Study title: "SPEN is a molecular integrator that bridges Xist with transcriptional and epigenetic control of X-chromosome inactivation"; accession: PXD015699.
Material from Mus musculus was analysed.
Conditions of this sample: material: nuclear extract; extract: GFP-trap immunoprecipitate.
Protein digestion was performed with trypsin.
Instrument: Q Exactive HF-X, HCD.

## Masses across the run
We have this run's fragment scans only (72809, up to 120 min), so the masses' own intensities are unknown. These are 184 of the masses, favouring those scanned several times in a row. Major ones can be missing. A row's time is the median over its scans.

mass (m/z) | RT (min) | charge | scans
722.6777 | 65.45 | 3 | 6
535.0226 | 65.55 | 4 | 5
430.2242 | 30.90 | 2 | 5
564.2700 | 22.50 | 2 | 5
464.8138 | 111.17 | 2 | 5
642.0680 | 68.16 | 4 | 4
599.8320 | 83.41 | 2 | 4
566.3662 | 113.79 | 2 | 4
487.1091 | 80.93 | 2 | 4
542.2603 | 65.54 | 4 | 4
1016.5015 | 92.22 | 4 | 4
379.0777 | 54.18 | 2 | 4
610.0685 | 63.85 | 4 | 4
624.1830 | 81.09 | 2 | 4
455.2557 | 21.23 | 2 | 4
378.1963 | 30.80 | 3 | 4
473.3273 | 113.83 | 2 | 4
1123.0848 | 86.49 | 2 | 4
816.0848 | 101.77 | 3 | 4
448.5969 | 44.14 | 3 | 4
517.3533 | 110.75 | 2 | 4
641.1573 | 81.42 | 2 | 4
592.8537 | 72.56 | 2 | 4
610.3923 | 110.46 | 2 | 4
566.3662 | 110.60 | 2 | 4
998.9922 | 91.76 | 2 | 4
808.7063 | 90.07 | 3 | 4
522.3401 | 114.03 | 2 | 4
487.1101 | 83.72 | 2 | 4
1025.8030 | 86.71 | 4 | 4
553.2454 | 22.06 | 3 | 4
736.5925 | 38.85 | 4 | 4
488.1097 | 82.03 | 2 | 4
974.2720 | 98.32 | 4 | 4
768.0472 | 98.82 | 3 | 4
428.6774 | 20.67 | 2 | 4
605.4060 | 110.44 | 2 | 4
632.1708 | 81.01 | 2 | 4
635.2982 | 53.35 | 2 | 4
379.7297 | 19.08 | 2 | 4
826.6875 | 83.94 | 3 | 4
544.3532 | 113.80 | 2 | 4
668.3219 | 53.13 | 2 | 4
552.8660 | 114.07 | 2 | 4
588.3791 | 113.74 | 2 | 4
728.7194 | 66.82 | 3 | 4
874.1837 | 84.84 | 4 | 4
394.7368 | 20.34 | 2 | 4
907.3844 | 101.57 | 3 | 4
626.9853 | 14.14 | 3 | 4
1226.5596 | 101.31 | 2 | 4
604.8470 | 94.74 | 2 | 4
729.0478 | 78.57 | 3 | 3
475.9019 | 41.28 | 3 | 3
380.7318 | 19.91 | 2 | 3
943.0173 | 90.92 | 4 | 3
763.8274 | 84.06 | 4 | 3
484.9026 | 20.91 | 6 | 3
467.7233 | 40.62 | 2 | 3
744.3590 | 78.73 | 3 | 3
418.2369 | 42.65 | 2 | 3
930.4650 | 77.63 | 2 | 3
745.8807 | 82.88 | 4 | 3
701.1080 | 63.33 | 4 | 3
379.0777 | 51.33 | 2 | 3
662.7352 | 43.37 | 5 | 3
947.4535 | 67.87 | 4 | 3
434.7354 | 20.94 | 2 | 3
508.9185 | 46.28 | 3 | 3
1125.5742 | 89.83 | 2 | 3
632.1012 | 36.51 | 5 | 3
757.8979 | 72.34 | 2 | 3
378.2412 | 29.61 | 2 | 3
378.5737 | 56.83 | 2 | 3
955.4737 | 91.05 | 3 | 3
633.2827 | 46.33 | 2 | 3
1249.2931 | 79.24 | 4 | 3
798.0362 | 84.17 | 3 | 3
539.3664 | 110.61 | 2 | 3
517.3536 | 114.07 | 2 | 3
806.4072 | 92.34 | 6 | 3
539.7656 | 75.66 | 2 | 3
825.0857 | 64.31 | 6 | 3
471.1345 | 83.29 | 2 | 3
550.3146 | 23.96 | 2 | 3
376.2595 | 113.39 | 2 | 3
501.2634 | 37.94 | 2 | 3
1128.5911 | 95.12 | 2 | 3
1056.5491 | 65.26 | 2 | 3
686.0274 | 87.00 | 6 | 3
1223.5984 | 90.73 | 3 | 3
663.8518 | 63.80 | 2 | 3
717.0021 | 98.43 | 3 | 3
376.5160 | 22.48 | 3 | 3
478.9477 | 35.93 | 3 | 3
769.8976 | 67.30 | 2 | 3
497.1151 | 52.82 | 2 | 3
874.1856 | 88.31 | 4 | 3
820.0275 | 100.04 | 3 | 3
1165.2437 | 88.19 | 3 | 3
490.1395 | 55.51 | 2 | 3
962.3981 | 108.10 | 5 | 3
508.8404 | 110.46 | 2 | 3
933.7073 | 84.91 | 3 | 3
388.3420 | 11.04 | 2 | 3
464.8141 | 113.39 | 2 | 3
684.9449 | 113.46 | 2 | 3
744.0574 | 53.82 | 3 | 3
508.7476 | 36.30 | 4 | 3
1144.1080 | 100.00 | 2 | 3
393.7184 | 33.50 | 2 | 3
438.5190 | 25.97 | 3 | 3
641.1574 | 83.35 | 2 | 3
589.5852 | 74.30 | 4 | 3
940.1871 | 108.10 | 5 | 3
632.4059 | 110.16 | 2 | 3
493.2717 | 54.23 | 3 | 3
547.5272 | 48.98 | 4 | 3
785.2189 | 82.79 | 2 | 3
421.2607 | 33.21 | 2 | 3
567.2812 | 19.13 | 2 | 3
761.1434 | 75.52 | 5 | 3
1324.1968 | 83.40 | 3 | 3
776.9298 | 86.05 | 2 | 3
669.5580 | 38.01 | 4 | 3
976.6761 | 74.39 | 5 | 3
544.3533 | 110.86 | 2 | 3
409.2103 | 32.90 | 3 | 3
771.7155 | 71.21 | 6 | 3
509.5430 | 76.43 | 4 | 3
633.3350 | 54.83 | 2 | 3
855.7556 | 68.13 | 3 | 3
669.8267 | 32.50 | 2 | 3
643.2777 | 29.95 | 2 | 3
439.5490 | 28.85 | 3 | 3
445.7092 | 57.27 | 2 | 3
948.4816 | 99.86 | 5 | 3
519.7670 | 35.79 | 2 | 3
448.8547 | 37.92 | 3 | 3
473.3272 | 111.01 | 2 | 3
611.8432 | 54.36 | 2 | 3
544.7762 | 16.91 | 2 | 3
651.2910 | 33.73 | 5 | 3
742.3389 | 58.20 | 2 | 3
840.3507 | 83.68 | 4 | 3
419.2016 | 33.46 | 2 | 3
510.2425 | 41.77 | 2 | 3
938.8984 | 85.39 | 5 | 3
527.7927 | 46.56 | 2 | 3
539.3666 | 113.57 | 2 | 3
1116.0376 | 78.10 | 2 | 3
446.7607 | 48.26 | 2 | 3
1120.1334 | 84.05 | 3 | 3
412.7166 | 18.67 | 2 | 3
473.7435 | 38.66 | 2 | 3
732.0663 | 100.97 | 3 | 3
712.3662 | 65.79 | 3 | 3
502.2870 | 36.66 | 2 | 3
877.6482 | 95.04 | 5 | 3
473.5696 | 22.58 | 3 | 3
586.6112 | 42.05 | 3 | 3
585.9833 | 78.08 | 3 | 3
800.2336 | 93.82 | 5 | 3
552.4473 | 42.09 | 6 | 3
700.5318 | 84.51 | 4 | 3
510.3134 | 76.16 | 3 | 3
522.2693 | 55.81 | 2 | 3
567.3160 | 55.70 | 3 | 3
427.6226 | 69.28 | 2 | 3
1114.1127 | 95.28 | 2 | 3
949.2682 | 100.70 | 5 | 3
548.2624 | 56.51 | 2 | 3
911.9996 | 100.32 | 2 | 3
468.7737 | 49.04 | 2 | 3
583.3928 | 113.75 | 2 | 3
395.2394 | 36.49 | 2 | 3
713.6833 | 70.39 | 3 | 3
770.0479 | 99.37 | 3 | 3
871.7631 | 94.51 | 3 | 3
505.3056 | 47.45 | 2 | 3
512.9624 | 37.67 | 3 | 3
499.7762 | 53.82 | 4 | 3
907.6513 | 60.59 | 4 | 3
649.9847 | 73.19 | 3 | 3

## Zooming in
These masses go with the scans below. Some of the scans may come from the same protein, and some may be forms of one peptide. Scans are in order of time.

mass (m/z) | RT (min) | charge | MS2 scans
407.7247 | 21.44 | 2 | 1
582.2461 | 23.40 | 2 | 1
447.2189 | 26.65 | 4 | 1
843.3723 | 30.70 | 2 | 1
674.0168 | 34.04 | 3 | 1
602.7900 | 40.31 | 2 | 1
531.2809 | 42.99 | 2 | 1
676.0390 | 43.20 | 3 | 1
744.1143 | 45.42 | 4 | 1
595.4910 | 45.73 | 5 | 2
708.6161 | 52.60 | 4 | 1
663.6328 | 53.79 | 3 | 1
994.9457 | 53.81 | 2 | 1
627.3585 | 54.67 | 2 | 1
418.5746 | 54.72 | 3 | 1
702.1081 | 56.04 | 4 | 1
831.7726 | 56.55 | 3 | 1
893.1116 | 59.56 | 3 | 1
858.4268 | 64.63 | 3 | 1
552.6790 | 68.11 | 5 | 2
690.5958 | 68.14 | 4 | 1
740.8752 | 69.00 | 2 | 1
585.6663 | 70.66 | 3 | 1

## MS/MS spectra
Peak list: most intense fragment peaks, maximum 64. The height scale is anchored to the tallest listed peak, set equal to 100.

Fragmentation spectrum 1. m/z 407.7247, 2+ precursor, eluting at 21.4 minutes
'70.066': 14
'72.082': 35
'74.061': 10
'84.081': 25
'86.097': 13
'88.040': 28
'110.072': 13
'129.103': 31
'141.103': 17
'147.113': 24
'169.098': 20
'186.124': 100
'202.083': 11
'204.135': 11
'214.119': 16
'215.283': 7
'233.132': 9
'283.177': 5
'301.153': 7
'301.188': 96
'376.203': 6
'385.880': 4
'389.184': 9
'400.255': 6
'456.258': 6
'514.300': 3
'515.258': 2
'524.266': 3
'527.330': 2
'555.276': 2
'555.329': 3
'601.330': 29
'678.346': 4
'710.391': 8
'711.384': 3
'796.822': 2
Peaks accounted for:
a2 186.12
y3 301.19
imm(V) 72.08
y1-H2O 129.10
y6 601.33
imm(K-NH3) 84.08
y1 147.11
b2 214.12
imm(P) 70.07
y2 204.14
int(SN) 202.08
b3 301.15
y4 400.26
y3-H2O 283.18
y5 514.30
ID: NVSNVPGK
Match probability: 0.99

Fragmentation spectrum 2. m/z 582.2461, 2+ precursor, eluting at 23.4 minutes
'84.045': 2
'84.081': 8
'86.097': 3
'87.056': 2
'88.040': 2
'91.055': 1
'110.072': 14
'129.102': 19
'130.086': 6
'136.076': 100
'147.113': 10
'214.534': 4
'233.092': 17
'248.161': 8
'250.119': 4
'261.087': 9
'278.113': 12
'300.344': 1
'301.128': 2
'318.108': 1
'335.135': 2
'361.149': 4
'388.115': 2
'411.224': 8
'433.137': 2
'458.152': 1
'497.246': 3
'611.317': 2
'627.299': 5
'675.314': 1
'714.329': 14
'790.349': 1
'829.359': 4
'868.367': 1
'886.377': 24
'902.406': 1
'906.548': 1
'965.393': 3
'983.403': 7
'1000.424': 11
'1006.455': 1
Peaks accounted for:
imm(Y) 136.08
y8 886.38
y1-H2O 129.10
y6 714.33
b2 278.11
y9 1000.42
y1 147.11
b2-NH3 261.09
imm(K-NH3) 84.08
y3 411.22
y2 248.16
y9-NH3 983.40
y1-NH3 130.09
y5 627.30
a2 250.12
y7 829.36
imm(E-H2O) 84.05
imm(D) 88.04
imm(N) 87.06
b4-NH3 433.14
b3 335.14
y8-H2O 868.37
b3-NH3 318.11
ID: YNGDSSEYTK
Match probability: 0.99

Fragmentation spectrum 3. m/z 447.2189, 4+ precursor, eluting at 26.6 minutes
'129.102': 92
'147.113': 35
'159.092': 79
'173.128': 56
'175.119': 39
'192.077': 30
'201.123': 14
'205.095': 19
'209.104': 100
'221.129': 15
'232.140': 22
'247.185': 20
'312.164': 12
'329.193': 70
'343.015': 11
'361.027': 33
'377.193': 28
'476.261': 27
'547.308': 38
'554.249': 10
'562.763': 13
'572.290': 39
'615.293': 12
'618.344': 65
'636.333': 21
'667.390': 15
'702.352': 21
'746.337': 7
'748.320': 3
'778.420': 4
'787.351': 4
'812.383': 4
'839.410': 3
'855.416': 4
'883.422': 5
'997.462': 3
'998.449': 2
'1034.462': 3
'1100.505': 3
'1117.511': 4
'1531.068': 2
Peaks accounted for:
b2 209.10
imm(W) 159.09
y3 329.19
y1 175.12
b4 377.19
b5 476.26
y2 232.14
y7 702.35
y11^2 562.76
y3-NH3 312.16
y11-NH3^2 554.25
y8 839.41
ID: AHPAVWNGNHGTTNPGR
Match probability: 0.99

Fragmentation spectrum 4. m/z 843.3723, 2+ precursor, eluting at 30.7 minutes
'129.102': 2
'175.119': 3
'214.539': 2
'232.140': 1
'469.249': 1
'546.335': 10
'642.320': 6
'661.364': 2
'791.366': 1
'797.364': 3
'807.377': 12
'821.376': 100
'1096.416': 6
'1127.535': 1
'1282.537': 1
Peaks accounted for:
y1 175.12
ID: DYSNDWSLSDTVQR
Match probability: 0.50
Other possibilities: another sequence or form, 0.50

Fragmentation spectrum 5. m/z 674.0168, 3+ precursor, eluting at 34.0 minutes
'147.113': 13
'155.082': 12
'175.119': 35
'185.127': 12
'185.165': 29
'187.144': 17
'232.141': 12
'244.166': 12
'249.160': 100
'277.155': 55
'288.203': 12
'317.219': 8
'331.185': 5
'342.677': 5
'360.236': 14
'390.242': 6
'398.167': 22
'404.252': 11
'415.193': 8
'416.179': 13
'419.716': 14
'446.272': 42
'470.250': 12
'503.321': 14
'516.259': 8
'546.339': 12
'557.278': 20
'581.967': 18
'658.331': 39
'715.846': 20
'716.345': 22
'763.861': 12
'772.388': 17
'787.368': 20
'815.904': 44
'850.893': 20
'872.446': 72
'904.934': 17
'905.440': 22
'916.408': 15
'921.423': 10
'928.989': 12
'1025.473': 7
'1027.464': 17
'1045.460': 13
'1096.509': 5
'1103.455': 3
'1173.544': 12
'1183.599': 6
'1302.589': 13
Peaks accounted for:
a2 249.16
y15^2 872.45
b2 277.16
y14^2 815.90
y6 658.33
y1 175.12
y12^2 isotope 716.35
y12^2 715.85
y7 787.37
y5 557.28
y15^3 581.97
y13^2 772.39
y8 916.41
y9 1045.46
y11 1302.59
y4 470.25
y10 1173.54
y16^2 928.99
b3 390.24
ID: YLLSLKEKEEETSGHTR
Match probability: 0.99

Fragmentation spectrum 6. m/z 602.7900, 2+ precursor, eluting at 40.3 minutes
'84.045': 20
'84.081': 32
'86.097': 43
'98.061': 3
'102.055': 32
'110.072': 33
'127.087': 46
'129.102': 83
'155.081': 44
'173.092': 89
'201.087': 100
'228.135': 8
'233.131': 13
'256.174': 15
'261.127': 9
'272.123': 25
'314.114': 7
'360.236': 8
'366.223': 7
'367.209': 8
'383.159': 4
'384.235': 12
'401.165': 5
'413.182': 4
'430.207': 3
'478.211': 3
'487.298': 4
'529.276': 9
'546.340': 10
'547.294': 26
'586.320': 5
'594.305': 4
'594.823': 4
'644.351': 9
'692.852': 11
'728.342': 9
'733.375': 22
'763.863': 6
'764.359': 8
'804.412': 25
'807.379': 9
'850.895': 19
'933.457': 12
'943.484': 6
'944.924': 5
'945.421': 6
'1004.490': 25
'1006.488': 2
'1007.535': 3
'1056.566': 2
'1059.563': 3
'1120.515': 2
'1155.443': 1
Peaks accounted for:
b2 201.09
a2 173.09
imm(E) 102.06
y4 547.29
b3 272.12
y6 804.41
y8 1004.49
y5 733.38
imm(E-H2O) 84.05
y2 256.17
y3 384.24
y7 933.46
y3-NH3 367.21
y3-H2O 366.22
b4 401.17
b4-H2O 383.16
int(WYQ) 478.21
ID: AEAEAWYQTK(+8.01)
Match probability: 0.99

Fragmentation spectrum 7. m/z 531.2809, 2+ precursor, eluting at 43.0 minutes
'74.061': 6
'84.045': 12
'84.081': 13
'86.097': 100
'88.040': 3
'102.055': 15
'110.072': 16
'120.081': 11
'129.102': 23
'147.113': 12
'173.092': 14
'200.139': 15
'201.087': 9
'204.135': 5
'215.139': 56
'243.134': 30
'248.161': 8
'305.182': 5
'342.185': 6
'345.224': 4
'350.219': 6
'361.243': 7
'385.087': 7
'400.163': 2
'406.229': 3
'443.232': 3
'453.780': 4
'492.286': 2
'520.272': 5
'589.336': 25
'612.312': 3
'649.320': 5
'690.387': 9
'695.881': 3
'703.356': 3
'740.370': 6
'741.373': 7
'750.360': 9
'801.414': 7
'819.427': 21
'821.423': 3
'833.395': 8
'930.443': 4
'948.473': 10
Peaks accounted for:
imm(L/I) 86.10
a2 215.14
b2 243.13
y5 589.34
y1-H2O 129.10
y7 819.43
imm(E) 102.06
imm(K-NH3) 84.08
y1 147.11
imm(E-H2O) 84.05
y8 948.47
y6 690.39
y2 248.16
y3 361.24
y7-H2O 801.41
imm(T) 74.06
int(PML) 342.19
int(TPML) 443.23
y4 492.29
ID: LEETPMLTK
Match probability: 0.99

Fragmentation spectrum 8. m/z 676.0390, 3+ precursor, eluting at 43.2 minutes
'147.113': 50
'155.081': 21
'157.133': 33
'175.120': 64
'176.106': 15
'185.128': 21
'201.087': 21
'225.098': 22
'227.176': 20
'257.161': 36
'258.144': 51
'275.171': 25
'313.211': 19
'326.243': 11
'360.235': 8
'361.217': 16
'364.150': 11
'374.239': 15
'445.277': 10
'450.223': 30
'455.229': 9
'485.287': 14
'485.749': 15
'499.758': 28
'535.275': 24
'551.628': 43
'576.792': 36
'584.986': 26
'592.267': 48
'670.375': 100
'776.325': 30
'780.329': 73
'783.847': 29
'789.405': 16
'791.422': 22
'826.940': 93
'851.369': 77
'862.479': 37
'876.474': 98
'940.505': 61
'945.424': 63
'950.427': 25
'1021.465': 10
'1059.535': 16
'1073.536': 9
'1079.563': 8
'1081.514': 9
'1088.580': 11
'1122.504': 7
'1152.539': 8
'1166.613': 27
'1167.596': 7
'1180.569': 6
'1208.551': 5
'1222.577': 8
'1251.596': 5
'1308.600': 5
Peaks accounted for:
b14^2 876.47
b13^2 826.94
b15^2 940.51
y2-NH3 258.14
y1 147.11
y2-H2O 257.16
y2 275.17
b12^2 791.42
b2 313.21
y3 374.24
y4 445.28
ID: RREEEEERQLLLAVQK
Match probability: 0.90

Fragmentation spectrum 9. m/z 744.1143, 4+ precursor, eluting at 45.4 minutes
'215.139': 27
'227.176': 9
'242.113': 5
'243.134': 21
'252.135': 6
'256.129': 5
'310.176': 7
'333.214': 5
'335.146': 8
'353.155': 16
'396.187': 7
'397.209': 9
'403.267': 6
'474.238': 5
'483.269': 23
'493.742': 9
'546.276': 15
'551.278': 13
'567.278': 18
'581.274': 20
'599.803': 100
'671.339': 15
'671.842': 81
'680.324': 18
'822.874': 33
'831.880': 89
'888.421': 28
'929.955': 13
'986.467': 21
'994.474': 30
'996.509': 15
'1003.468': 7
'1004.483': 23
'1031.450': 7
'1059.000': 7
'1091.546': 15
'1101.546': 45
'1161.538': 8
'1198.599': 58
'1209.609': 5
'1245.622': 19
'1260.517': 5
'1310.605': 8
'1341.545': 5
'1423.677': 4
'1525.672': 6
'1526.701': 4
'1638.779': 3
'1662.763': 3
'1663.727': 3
Peaks accounted for:
y10^2 599.80
b16^2 831.88
y10 1198.60
y9 1101.55
b16-H2O^2 822.87
y17^2 994.47
b17^2 888.42
int(EI-CO) 215.14
y8 1004.48
int(EI) 243.13
b10 986.47
b13^2 680.32
b11^2 567.28
b4 353.16
y9^2 551.28
b10^2 493.74
y3 397.21
b4-H2O 335.15
y2 310.18
int(PPG) 252.14
int(GTP) 256.13
y7^2 474.24
b16 1662.76
ID: HGGTPARPPDFPESSEIPPGHIYHSYK
Match probability: 0.90
Likely co-fragmented peptide: SGPPGPPGAPGMPPGGR (2+), giving b3 242.11, b5 396.19, y5 483.27, b12 1003.47

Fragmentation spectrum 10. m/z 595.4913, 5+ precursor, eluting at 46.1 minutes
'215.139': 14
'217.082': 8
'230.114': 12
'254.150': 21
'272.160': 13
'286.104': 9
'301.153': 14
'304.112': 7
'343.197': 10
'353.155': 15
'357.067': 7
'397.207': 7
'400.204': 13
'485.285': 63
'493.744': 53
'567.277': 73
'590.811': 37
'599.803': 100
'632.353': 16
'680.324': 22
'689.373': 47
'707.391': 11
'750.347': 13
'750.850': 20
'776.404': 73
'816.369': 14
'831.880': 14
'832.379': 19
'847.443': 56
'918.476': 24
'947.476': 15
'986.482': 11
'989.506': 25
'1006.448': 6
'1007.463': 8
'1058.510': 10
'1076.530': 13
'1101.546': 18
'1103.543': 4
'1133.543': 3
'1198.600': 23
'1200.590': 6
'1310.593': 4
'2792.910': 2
Same neutral mass as scan 9, in a different charge state. Shared peaks include scan 9's b10^2, b11^2, b13^2, b16^2, y3, y9, y10 and y10^2.
Peaks accounted for:
y10^2 599.80
b11^2 567.28
b10^2 493.74
y10 1198.60
b13^2 680.32
b16^2 isotope 832.38
y9 1101.55
y7 947.48
b4 353.16
b16^2 831.88
y10^3 400.20
b10 986.48
int(ESS-H2O) 286.10
y3 397.21
int(ESS) 304.11
b11 1133.54
ID: HGGTPARPPDFPESSEIPPGHIYHSYK
Match probability: 0.90

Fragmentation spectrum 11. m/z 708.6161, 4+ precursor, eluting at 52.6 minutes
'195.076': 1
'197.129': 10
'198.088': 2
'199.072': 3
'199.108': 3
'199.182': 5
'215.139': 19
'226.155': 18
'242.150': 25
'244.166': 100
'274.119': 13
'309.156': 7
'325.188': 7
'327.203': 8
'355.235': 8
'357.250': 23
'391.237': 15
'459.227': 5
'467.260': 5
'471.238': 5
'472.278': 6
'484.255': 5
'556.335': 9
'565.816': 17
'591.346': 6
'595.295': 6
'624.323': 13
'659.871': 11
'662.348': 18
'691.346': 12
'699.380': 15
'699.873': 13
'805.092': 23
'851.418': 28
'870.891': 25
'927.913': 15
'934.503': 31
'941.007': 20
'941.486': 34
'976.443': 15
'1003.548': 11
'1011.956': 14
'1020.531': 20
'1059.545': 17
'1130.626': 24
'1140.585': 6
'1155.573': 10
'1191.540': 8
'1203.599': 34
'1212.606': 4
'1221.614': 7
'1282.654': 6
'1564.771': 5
Peaks accounted for:
y2 244.17
y8 934.50
b15^2 851.42
y10 1130.63
y2-H2O 226.16
y10^2 565.82
y3 391.24
y12^2 699.87
int(PPGLQM) 624.32
b3-H2O 274.12
y12-NH3^2 691.35
b21-H2O^2 1155.57
int(PVQ) 325.19
y5 591.35
b8^2 471.24
b14 1564.77
b22-NH3^2 1212.61
ID: GSFQEVHRPPGLQMHPVQSQSLFPK
Match probability: 0.90

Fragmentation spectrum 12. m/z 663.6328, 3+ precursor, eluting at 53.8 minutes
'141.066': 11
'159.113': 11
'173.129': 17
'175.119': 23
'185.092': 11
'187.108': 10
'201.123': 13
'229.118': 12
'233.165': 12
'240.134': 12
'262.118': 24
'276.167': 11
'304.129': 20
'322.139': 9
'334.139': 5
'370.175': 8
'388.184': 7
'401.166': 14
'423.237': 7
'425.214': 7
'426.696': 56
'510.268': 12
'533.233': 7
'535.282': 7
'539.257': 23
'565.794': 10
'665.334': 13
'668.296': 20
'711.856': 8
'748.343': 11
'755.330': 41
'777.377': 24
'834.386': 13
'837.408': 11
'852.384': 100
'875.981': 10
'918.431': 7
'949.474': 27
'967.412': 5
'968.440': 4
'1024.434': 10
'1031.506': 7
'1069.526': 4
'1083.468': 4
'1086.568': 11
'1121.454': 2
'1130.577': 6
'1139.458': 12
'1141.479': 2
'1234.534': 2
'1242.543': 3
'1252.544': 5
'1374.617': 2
Peaks accounted for:
y7 852.38
y7^2 426.70
y6 755.33
y1 175.12
y4 539.26
y5 668.30
int(LDGD) 401.17
int(LD-CO) 201.12
y10 1139.46
int(LD) 229.12
b2-H2O 141.07
int(PS) 185.09
int(SV-CO) 159.11
y9 1024.43
int(SV) 187.11
b4-H2O 370.18
b4 388.18
y3 425.21
b5-H2O 533.23
y8 967.41
y11 1252.54
y11-H2O 1234.53
y10-H2O 1121.45
ID: GTQTYSVLDGDPSENYSR
Match probability: 0.99

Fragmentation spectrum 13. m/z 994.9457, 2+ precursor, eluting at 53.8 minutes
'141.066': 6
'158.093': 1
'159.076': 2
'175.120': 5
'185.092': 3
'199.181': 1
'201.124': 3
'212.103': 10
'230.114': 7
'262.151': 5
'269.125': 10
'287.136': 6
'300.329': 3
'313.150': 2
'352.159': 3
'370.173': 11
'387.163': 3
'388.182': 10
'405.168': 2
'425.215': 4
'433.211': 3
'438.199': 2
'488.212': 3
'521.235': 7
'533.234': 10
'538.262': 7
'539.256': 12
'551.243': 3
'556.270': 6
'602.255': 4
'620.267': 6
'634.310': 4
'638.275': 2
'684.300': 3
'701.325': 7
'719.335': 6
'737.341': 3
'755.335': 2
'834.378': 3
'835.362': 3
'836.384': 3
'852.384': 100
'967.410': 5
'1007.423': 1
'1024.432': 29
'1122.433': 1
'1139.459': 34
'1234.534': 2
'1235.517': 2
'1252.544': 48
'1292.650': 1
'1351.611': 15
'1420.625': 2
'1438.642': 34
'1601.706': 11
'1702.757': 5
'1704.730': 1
Same neutral mass as scan 12, at another charge and at about the same time. The peaks in common include that scan's y3, y4, y6, y7, y8, y9, y10 and y11.
Peaks accounted for:
y7 852.38
y11 1252.54
y13 1438.64
y10 1139.46
y9 1024.43
y12 1351.61
y4 539.26
y14 1601.71
b4-H2O 370.17
b5-H2O 533.23
b4 388.18
int(TQ-H2O) 212.10
b3-H2O 269.13
int(TQ) 230.11
b7-H2O 719.34
b2-H2O 141.07
b6-H2O 620.27
b3 287.14
y8 967.41
y15 1702.76
y1 175.12
y2 262.15
y3 425.22
b5 551.24
y7-H2O 834.38
y7-NH3 835.36
b7 737.34
int(PS) 185.09
b6 638.28
b2 159.08
y13-H2O 1420.63
y11-H2O 1234.53
y6 755.34
y11-NH3 1235.52
y10-NH3 1122.43
y1-NH3 158.09
ID: GTQTYSVLDGDPSENYSR
Match probability: 0.99

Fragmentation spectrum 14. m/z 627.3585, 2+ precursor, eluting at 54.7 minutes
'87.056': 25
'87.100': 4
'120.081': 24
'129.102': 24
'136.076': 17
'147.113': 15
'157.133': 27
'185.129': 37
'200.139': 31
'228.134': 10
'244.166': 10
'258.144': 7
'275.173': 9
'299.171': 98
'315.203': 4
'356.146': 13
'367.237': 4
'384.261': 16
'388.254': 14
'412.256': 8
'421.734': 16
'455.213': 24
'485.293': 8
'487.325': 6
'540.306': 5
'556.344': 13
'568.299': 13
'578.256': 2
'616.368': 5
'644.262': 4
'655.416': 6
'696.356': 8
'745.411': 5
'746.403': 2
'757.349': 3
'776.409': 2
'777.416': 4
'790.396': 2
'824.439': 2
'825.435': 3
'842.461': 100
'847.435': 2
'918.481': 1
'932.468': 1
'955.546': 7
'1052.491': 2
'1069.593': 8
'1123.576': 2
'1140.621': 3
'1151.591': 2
Peaks accounted for:
y7 842.46
b3 299.17
b2 185.13
int(NL-CO) 200.14
a2 157.13
imm(N) 87.06
y1-H2O 129.10
int(PEEV) 455.21
y7^2 421.73
a4 384.26
y1 147.11
y3 388.25
int(PEEVI) 568.30
int(PEE) 356.15
int(NL) 228.13
y2 275.17
int(PEEVIQ) 696.36
y9 1069.59
b4 412.26
y8 955.55
y2-NH3 258.14
y4 487.33
y5 616.37
y6 745.41
y7-NH3 825.44
y10 1140.62
y7-H2O 824.44
ID: LANLPEEVIQK
Match probability: 0.99

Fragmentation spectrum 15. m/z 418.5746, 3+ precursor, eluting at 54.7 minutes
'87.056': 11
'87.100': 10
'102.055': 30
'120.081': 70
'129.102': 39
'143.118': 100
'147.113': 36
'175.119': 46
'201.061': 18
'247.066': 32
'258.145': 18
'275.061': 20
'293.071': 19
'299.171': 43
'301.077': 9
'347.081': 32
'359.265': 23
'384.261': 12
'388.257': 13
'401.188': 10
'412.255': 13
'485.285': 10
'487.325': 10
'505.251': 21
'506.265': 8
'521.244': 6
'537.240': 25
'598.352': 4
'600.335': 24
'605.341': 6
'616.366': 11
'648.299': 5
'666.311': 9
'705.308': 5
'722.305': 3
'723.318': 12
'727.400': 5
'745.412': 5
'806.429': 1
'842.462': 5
The same neutral mass as scan 14, in a different charge state and at about the same time. The peaks in common include that scan's b3, b4, y1, y3, y4, y5, y6 and y7.
Peaks accounted for:
b3 299.17
y1-H2O 129.10
y1 147.11
imm(E) 102.06
y2-NH3 258.15
y3 388.26
b4 412.26
a4 384.26
y5 616.37
imm(N) 87.06
y4 487.33
y6-H2O 727.40
y7 842.46
y6 745.41
y5-H2O 598.35
ID: LANLPEEVIQK
Match probability: 0.99

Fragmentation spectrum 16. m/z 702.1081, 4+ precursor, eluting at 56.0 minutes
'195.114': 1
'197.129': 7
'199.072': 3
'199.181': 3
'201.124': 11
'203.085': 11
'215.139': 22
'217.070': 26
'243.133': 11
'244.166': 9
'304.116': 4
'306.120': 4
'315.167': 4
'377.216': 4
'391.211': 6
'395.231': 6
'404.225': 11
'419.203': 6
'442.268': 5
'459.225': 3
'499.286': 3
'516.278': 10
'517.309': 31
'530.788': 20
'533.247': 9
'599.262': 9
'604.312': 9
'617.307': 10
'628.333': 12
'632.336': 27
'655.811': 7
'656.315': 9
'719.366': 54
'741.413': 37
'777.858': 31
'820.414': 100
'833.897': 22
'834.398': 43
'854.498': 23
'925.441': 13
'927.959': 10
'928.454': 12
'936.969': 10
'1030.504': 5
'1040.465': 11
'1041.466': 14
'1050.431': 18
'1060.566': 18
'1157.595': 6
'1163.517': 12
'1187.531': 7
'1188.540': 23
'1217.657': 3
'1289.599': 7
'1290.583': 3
Peaks accounted for:
y7 820.41
y6 719.37
b6 741.41
y4 517.31
y5 632.34
b7 854.50
int(LT) 215.14
b16-NH3^2 928.45
b5 628.33
int(EI) 243.13
int(IS) 201.12
y3 404.23
b16^2 936.97
b16-H2O^2 927.96
int(LT-H2O) 197.13
b10 1157.60
int(NSL) 315.17
int(SSE) 304.12
b4 499.29
ID: KLQEEIISSEKQEENSLTSDLQTR
Match probability: 0.90

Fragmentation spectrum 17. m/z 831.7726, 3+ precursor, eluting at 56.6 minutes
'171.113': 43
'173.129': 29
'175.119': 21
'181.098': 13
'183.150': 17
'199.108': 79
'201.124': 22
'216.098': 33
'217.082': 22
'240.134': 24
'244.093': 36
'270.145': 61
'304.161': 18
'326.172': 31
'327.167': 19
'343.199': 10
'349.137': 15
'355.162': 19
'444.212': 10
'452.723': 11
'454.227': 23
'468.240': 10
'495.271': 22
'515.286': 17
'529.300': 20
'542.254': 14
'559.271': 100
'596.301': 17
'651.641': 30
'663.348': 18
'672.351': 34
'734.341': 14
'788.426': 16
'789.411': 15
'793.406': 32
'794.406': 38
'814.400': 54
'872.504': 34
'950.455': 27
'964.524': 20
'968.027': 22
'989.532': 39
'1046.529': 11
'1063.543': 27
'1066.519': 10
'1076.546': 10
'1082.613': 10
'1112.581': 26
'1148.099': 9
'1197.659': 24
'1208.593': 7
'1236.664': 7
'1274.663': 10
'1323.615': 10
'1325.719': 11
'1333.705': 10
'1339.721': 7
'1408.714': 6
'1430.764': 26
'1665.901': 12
Peaks accounted for:
y5 559.27
b2 199.11
b3 270.15
a2 171.11
int(DQ) 244.09
y6 672.35
y2-H2O 216.10
int(PLD) 326.17
b11 1063.54
b10 950.46
y21^2 1112.58
y13 1430.76
int(APA) 240.13
int(PLDQ) 454.23
y2-NH3 217.08
b19^2 968.03
int(PAAS) 327.17
int(PEQ) 355.16
b7 596.30
y3 349.14
b2-H2O 181.10
b11-NH3 1046.53
y12 1333.71
y4-H2O 444.21
y22^2 1148.10
y11 1236.66
ID: TPAPAASPEQLPPHKTPTLPLDQS
Match probability: 0.90

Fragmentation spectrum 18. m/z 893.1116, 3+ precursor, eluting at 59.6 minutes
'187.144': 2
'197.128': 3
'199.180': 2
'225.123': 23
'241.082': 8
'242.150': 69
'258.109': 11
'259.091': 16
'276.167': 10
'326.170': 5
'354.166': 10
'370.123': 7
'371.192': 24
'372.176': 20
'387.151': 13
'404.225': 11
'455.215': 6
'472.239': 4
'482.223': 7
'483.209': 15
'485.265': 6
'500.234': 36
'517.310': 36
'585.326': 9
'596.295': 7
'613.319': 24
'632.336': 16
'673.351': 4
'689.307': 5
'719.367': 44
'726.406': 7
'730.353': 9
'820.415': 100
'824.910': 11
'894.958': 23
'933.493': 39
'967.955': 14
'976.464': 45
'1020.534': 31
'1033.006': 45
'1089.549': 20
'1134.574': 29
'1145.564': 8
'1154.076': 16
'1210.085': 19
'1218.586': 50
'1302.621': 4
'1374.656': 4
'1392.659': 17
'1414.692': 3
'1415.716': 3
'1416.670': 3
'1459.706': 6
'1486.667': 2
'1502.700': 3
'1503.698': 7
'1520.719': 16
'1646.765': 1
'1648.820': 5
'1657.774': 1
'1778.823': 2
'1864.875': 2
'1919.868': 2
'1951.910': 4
Against scan 16, this peptide measures about 128.09 Da lighter. Recurring here: that scan's y3, y4, y5, y6 and y7. Moved by the same mass: scan 16's b4 to 371.19 (b3 here), b5 to 500.23 (b4 here), b6 to 613.32 (b5 here), b7 to 726.41 (b6 here).
Peaks accounted for:
y7 820.42
b2 242.15
y21^2 1218.59
y17^2 976.46
y18^2 1033.01
y6 719.37
y8 933.49
b4 500.23
y4 517.31
y9 1020.53
y10 1134.57
b5 613.32
b3 371.19
b2-NH3 225.12
y19^2 1089.55
int(EEI) 372.18
y21-NH3^2 1210.09
y12 1392.66
y13 1520.72
y5 632.34
int(EE) 259.09
y20^2 1154.08
b4-NH3 483.21
y17-NH3^2 967.96
int(QEE) 387.15
int(QE) 258.11
y14^2 824.91
y3 404.23
y2 276.17
b3-NH3 354.17
a5 585.33
int(EE-H2O) 241.08
y20-NH3^2 1145.56
b6 726.41
b4-H2O 482.22
y13-NH3 1503.70
b5-NH3 596.30
y14 1648.82
a4 472.24
y12-H2O 1374.66
y17 1951.91
y13-H2O 1502.70
y16 1864.88
ID: LQEEIISSEKQEENSLTSDLQTR
Match probability: 0.99

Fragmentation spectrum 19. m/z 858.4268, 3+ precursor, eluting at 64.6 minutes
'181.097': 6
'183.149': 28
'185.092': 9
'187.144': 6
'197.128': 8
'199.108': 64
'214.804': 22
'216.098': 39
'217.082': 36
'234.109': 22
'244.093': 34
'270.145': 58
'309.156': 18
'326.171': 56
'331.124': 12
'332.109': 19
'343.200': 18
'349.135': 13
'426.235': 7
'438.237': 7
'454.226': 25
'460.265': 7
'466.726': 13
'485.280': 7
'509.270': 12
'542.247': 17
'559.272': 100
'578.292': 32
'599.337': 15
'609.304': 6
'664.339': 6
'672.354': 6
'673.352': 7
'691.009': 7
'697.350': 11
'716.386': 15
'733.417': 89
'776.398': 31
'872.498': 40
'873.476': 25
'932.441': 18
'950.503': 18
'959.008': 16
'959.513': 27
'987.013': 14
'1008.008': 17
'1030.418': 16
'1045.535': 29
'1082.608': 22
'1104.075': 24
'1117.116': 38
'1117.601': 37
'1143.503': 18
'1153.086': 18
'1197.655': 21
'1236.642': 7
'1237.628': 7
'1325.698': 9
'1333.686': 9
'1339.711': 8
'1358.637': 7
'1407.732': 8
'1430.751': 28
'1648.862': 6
Compared with scan 17, the neutral mass is about 79.96 Da heavier. Recurring here: that scan's b2, b3, y3, y5, y6, y11, y12 and y13. Moved by the same mass, divided by the ion's charge: scan 17's b10 to 1030.42, b11 to 1143.50, b19^2 to 1008.01.
Peaks accounted for:
y5 559.27
b2 199.11
b3 270.15
int(PLD) 326.17
y2-H2O 216.10
y2-NH3 217.08
int(DQ) 244.09
b7-H3PO4 578.29
b11-H3PO4 1045.54
y13 1430.75
b19-H3PO4^2 isotope 959.51
int(PLDQ) 454.23
b21-H2O^2 1104.08
y2 234.11
y3-NH3 332.11
b11 1143.50
b10-H3PO4 932.44
b19^2 1008.01
y5-NH3 542.25
b19-H3PO4^2 959.01
b10 1030.42
y3 349.14
y3-H2O 331.12
b6 509.27
y12 1333.69
b5 438.24
int(PPHK) 460.27
y11 1236.64
b2-H2O 181.10
y6 672.35
ID: TPAPAAS(+79.97)PEQLPPHKTPTLPLDQS
Match probability: 0.98

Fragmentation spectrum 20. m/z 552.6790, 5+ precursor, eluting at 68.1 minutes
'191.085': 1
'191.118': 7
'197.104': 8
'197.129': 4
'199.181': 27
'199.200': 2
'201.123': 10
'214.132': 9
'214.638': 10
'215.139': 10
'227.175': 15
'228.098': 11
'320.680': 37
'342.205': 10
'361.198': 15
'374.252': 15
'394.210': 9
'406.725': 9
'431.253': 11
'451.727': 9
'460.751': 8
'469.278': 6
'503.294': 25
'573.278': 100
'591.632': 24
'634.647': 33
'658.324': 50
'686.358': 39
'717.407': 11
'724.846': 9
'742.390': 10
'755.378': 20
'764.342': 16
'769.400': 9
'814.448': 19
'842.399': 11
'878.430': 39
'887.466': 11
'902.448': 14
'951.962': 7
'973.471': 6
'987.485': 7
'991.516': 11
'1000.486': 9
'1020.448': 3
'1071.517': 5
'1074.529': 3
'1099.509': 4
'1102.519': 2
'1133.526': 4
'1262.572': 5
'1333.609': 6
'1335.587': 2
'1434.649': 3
Peaks accounted for:
b5 573.28
y16^3 658.32
b6 686.36
y14-NH3^2 878.43
y5^2 320.68
y15^3 634.65
y4 503.29
y14^3 591.63
y6 755.38
b3 361.20
y3 374.25
y7 902.45
int(LT) 215.14
b7-H2O 769.40
b7^2 394.21
y7^2 451.73
b2 214.13
b2-NH3 197.10
b9 987.49
y8 973.47
int(LT-H2O) 197.13
y9 1074.53
ID: GRFPDLTAELQRWDTAFDHEKAR
Match probability: 0.99

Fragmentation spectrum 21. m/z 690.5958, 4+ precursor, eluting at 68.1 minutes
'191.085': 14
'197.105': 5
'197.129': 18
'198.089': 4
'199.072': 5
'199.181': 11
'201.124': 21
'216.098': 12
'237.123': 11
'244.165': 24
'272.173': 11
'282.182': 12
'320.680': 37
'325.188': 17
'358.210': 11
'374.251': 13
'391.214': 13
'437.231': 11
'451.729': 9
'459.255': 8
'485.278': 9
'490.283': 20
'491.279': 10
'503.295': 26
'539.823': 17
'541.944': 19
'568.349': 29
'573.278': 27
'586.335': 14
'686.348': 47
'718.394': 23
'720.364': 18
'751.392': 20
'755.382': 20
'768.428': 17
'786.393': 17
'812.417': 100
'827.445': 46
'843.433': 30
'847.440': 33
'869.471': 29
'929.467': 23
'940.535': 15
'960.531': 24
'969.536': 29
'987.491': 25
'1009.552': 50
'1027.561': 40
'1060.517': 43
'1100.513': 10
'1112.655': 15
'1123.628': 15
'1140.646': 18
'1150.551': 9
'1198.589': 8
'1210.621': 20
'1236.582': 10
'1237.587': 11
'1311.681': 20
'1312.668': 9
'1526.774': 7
The same neutral mass as scan 20, at another charge and at about the same time. Recurring here: that scan's b5, b9, y3, y4, y5^2, y6 and y7^2.
Peaks accounted for:
parent-NH3^4 686.35
b18^2 1060.52
y5^2 320.68
b14^2 843.43
b5 573.28
y4 503.30
b9 987.49
b16^2 929.47
y6 755.38
b11-H2O 1210.62
y3 374.25
y7^2 451.73
b2-NH3 197.11
ID: GRFPDLTAELQRWDTAFDHEKAR
Match probability: 0.90

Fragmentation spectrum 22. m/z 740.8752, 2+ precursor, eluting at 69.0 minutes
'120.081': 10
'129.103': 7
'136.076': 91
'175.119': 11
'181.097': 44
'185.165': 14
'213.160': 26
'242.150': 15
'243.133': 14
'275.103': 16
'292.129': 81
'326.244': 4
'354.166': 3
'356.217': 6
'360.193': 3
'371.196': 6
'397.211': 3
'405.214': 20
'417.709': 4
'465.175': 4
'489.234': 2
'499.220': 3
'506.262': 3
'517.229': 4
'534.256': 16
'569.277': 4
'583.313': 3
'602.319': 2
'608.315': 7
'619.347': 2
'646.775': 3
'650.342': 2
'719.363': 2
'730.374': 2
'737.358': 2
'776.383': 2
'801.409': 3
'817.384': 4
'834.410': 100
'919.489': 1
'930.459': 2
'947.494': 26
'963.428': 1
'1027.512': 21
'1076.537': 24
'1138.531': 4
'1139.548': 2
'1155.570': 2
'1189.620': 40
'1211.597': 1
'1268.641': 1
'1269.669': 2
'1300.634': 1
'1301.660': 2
Peaks accounted for:
y7 834.41
imm(Y) 136.08
b2 292.13
y10 1189.62
y8 947.49
y9 1076.54
b3 405.21
b4 534.26
b2-NH3 275.10
int(QL) 242.15
int(LE) 243.13
y1 175.12
imm(F) 120.08
y5 608.32
int(QLE) 371.20
int(LEI) 356.22
b4-NH3 517.23
y7-NH3 817.38
y7^2 417.71
a4 506.26
y11-H2O^2 650.34
y6 737.36
ID: YQLEIPENFATR
Match probability: 0.99
Likely co-fragmented peptide: VLIQPEAFSVYSK (2+), giving b2 213.16, b3 326.24, y3 397.21, y5 583.31, y6 730.37, y7 801.41, y8 930.46, y9 1027.51, y10 1155.57

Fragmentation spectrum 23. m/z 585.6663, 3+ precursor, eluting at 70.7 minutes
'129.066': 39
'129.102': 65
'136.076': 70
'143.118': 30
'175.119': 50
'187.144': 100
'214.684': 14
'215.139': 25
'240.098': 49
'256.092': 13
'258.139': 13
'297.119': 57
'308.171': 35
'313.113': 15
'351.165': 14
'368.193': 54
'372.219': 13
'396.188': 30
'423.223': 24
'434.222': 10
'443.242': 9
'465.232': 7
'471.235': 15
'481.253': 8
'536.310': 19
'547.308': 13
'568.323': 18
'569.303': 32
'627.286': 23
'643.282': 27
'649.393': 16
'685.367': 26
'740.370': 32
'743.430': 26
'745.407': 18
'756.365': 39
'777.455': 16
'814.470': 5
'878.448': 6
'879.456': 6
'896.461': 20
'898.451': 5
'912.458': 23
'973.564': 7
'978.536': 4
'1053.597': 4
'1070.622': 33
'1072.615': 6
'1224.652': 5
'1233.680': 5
Peaks accounted for:
a2 187.14
imm(Y) 136.08
y1-H2O 129.10
int(VAH) 308.17
y9 1070.62
b6 685.37
b2 215.14
y3 423.22
y4 536.31
y5 649.39
y6 777.46
int(VAHY) 471.24
y8 973.56
b8 879.46
y10 1233.68
b9 978.54
y9-NH3 1053.60
ID: TLVAHYPPVQILFEK
Match probability: 0.99

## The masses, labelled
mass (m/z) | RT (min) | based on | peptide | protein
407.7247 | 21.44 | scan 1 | NVSNVPGK | Cecr2
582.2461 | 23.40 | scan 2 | YNGDSSEYTK | Cecr2
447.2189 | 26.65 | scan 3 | AHPAVWNGNHGTTNPGR | Cecr2
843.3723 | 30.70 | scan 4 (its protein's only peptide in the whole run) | DYSNDWSLSDTVQR (only a guess) | Vipas39, if the peptide is right (rests on one peptide)
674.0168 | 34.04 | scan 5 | YLLSLKEKEEETSGHTR | Msh6
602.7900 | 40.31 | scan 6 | AEAEAWYQTK(+8.01) | -
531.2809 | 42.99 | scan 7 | LEETPMLTK | Cecr2
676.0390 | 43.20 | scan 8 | RREEEEERQLLLAVQK | Cecr2
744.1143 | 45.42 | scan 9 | HGGTPARPPDFPESSEIPPGHIYHSYK | Cecr2
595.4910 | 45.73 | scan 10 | HGGTPARPPDFPESSEIPPGHIYHSYK | Cecr2
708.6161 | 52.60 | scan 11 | GSFQEVHRPPGLQMHPVQSQSLFPK | Cecr2
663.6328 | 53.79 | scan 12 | GTQTYSVLDGDPSENYSR | Msh6
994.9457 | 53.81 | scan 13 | GTQTYSVLDGDPSENYSR | Msh6
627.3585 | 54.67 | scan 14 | LANLPEEVIQK | Msh6
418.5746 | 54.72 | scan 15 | LANLPEEVIQK | Msh6
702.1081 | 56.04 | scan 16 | KLQEEIISSEKQEENSLTSDLQTR | Cecr2
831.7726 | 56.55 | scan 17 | TPAPAASPEQLPPHKTPTLPLDQS | Cecr2
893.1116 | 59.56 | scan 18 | LQEEIISSEKQEENSLTSDLQTR | Cecr2
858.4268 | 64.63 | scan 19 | TPAPAAS(+79.97)PEQLPPHKTPTLPLDQS | Cecr2
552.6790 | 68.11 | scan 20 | GRFPDLTAELQRWDTAFDHEKAR | Msh6
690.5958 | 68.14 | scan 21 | GRFPDLTAELQRWDTAFDHEKAR | Msh6
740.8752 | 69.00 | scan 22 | YQLEIPENFATR | Msh6
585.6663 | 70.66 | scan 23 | TLVAHYPPVQILFEK | Msh6

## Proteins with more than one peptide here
- Scans 1, 2, 3, 7, 8, 9, 10, 11, 16, 17, 18 and 19: 10 peptides of Chromatin remodeling regulator CECR2 (Cecr2, E9Q2Z1). These scans cover residues 189-196, 209-232, 317-325, 331-346, 493-502, 727-753, 758-774 and 1405-1453 of its 1453 residues.
- Scans 5, 12, 13, 14, 15, 20, 21, 22 and 23: 6 peptides of DNA mismatch repair protein Msh6 (Msh6, P54276). These scans cover residues 519-553, 583-597, 897-919, 974-985 and 1303-1313 of its 1358 residues.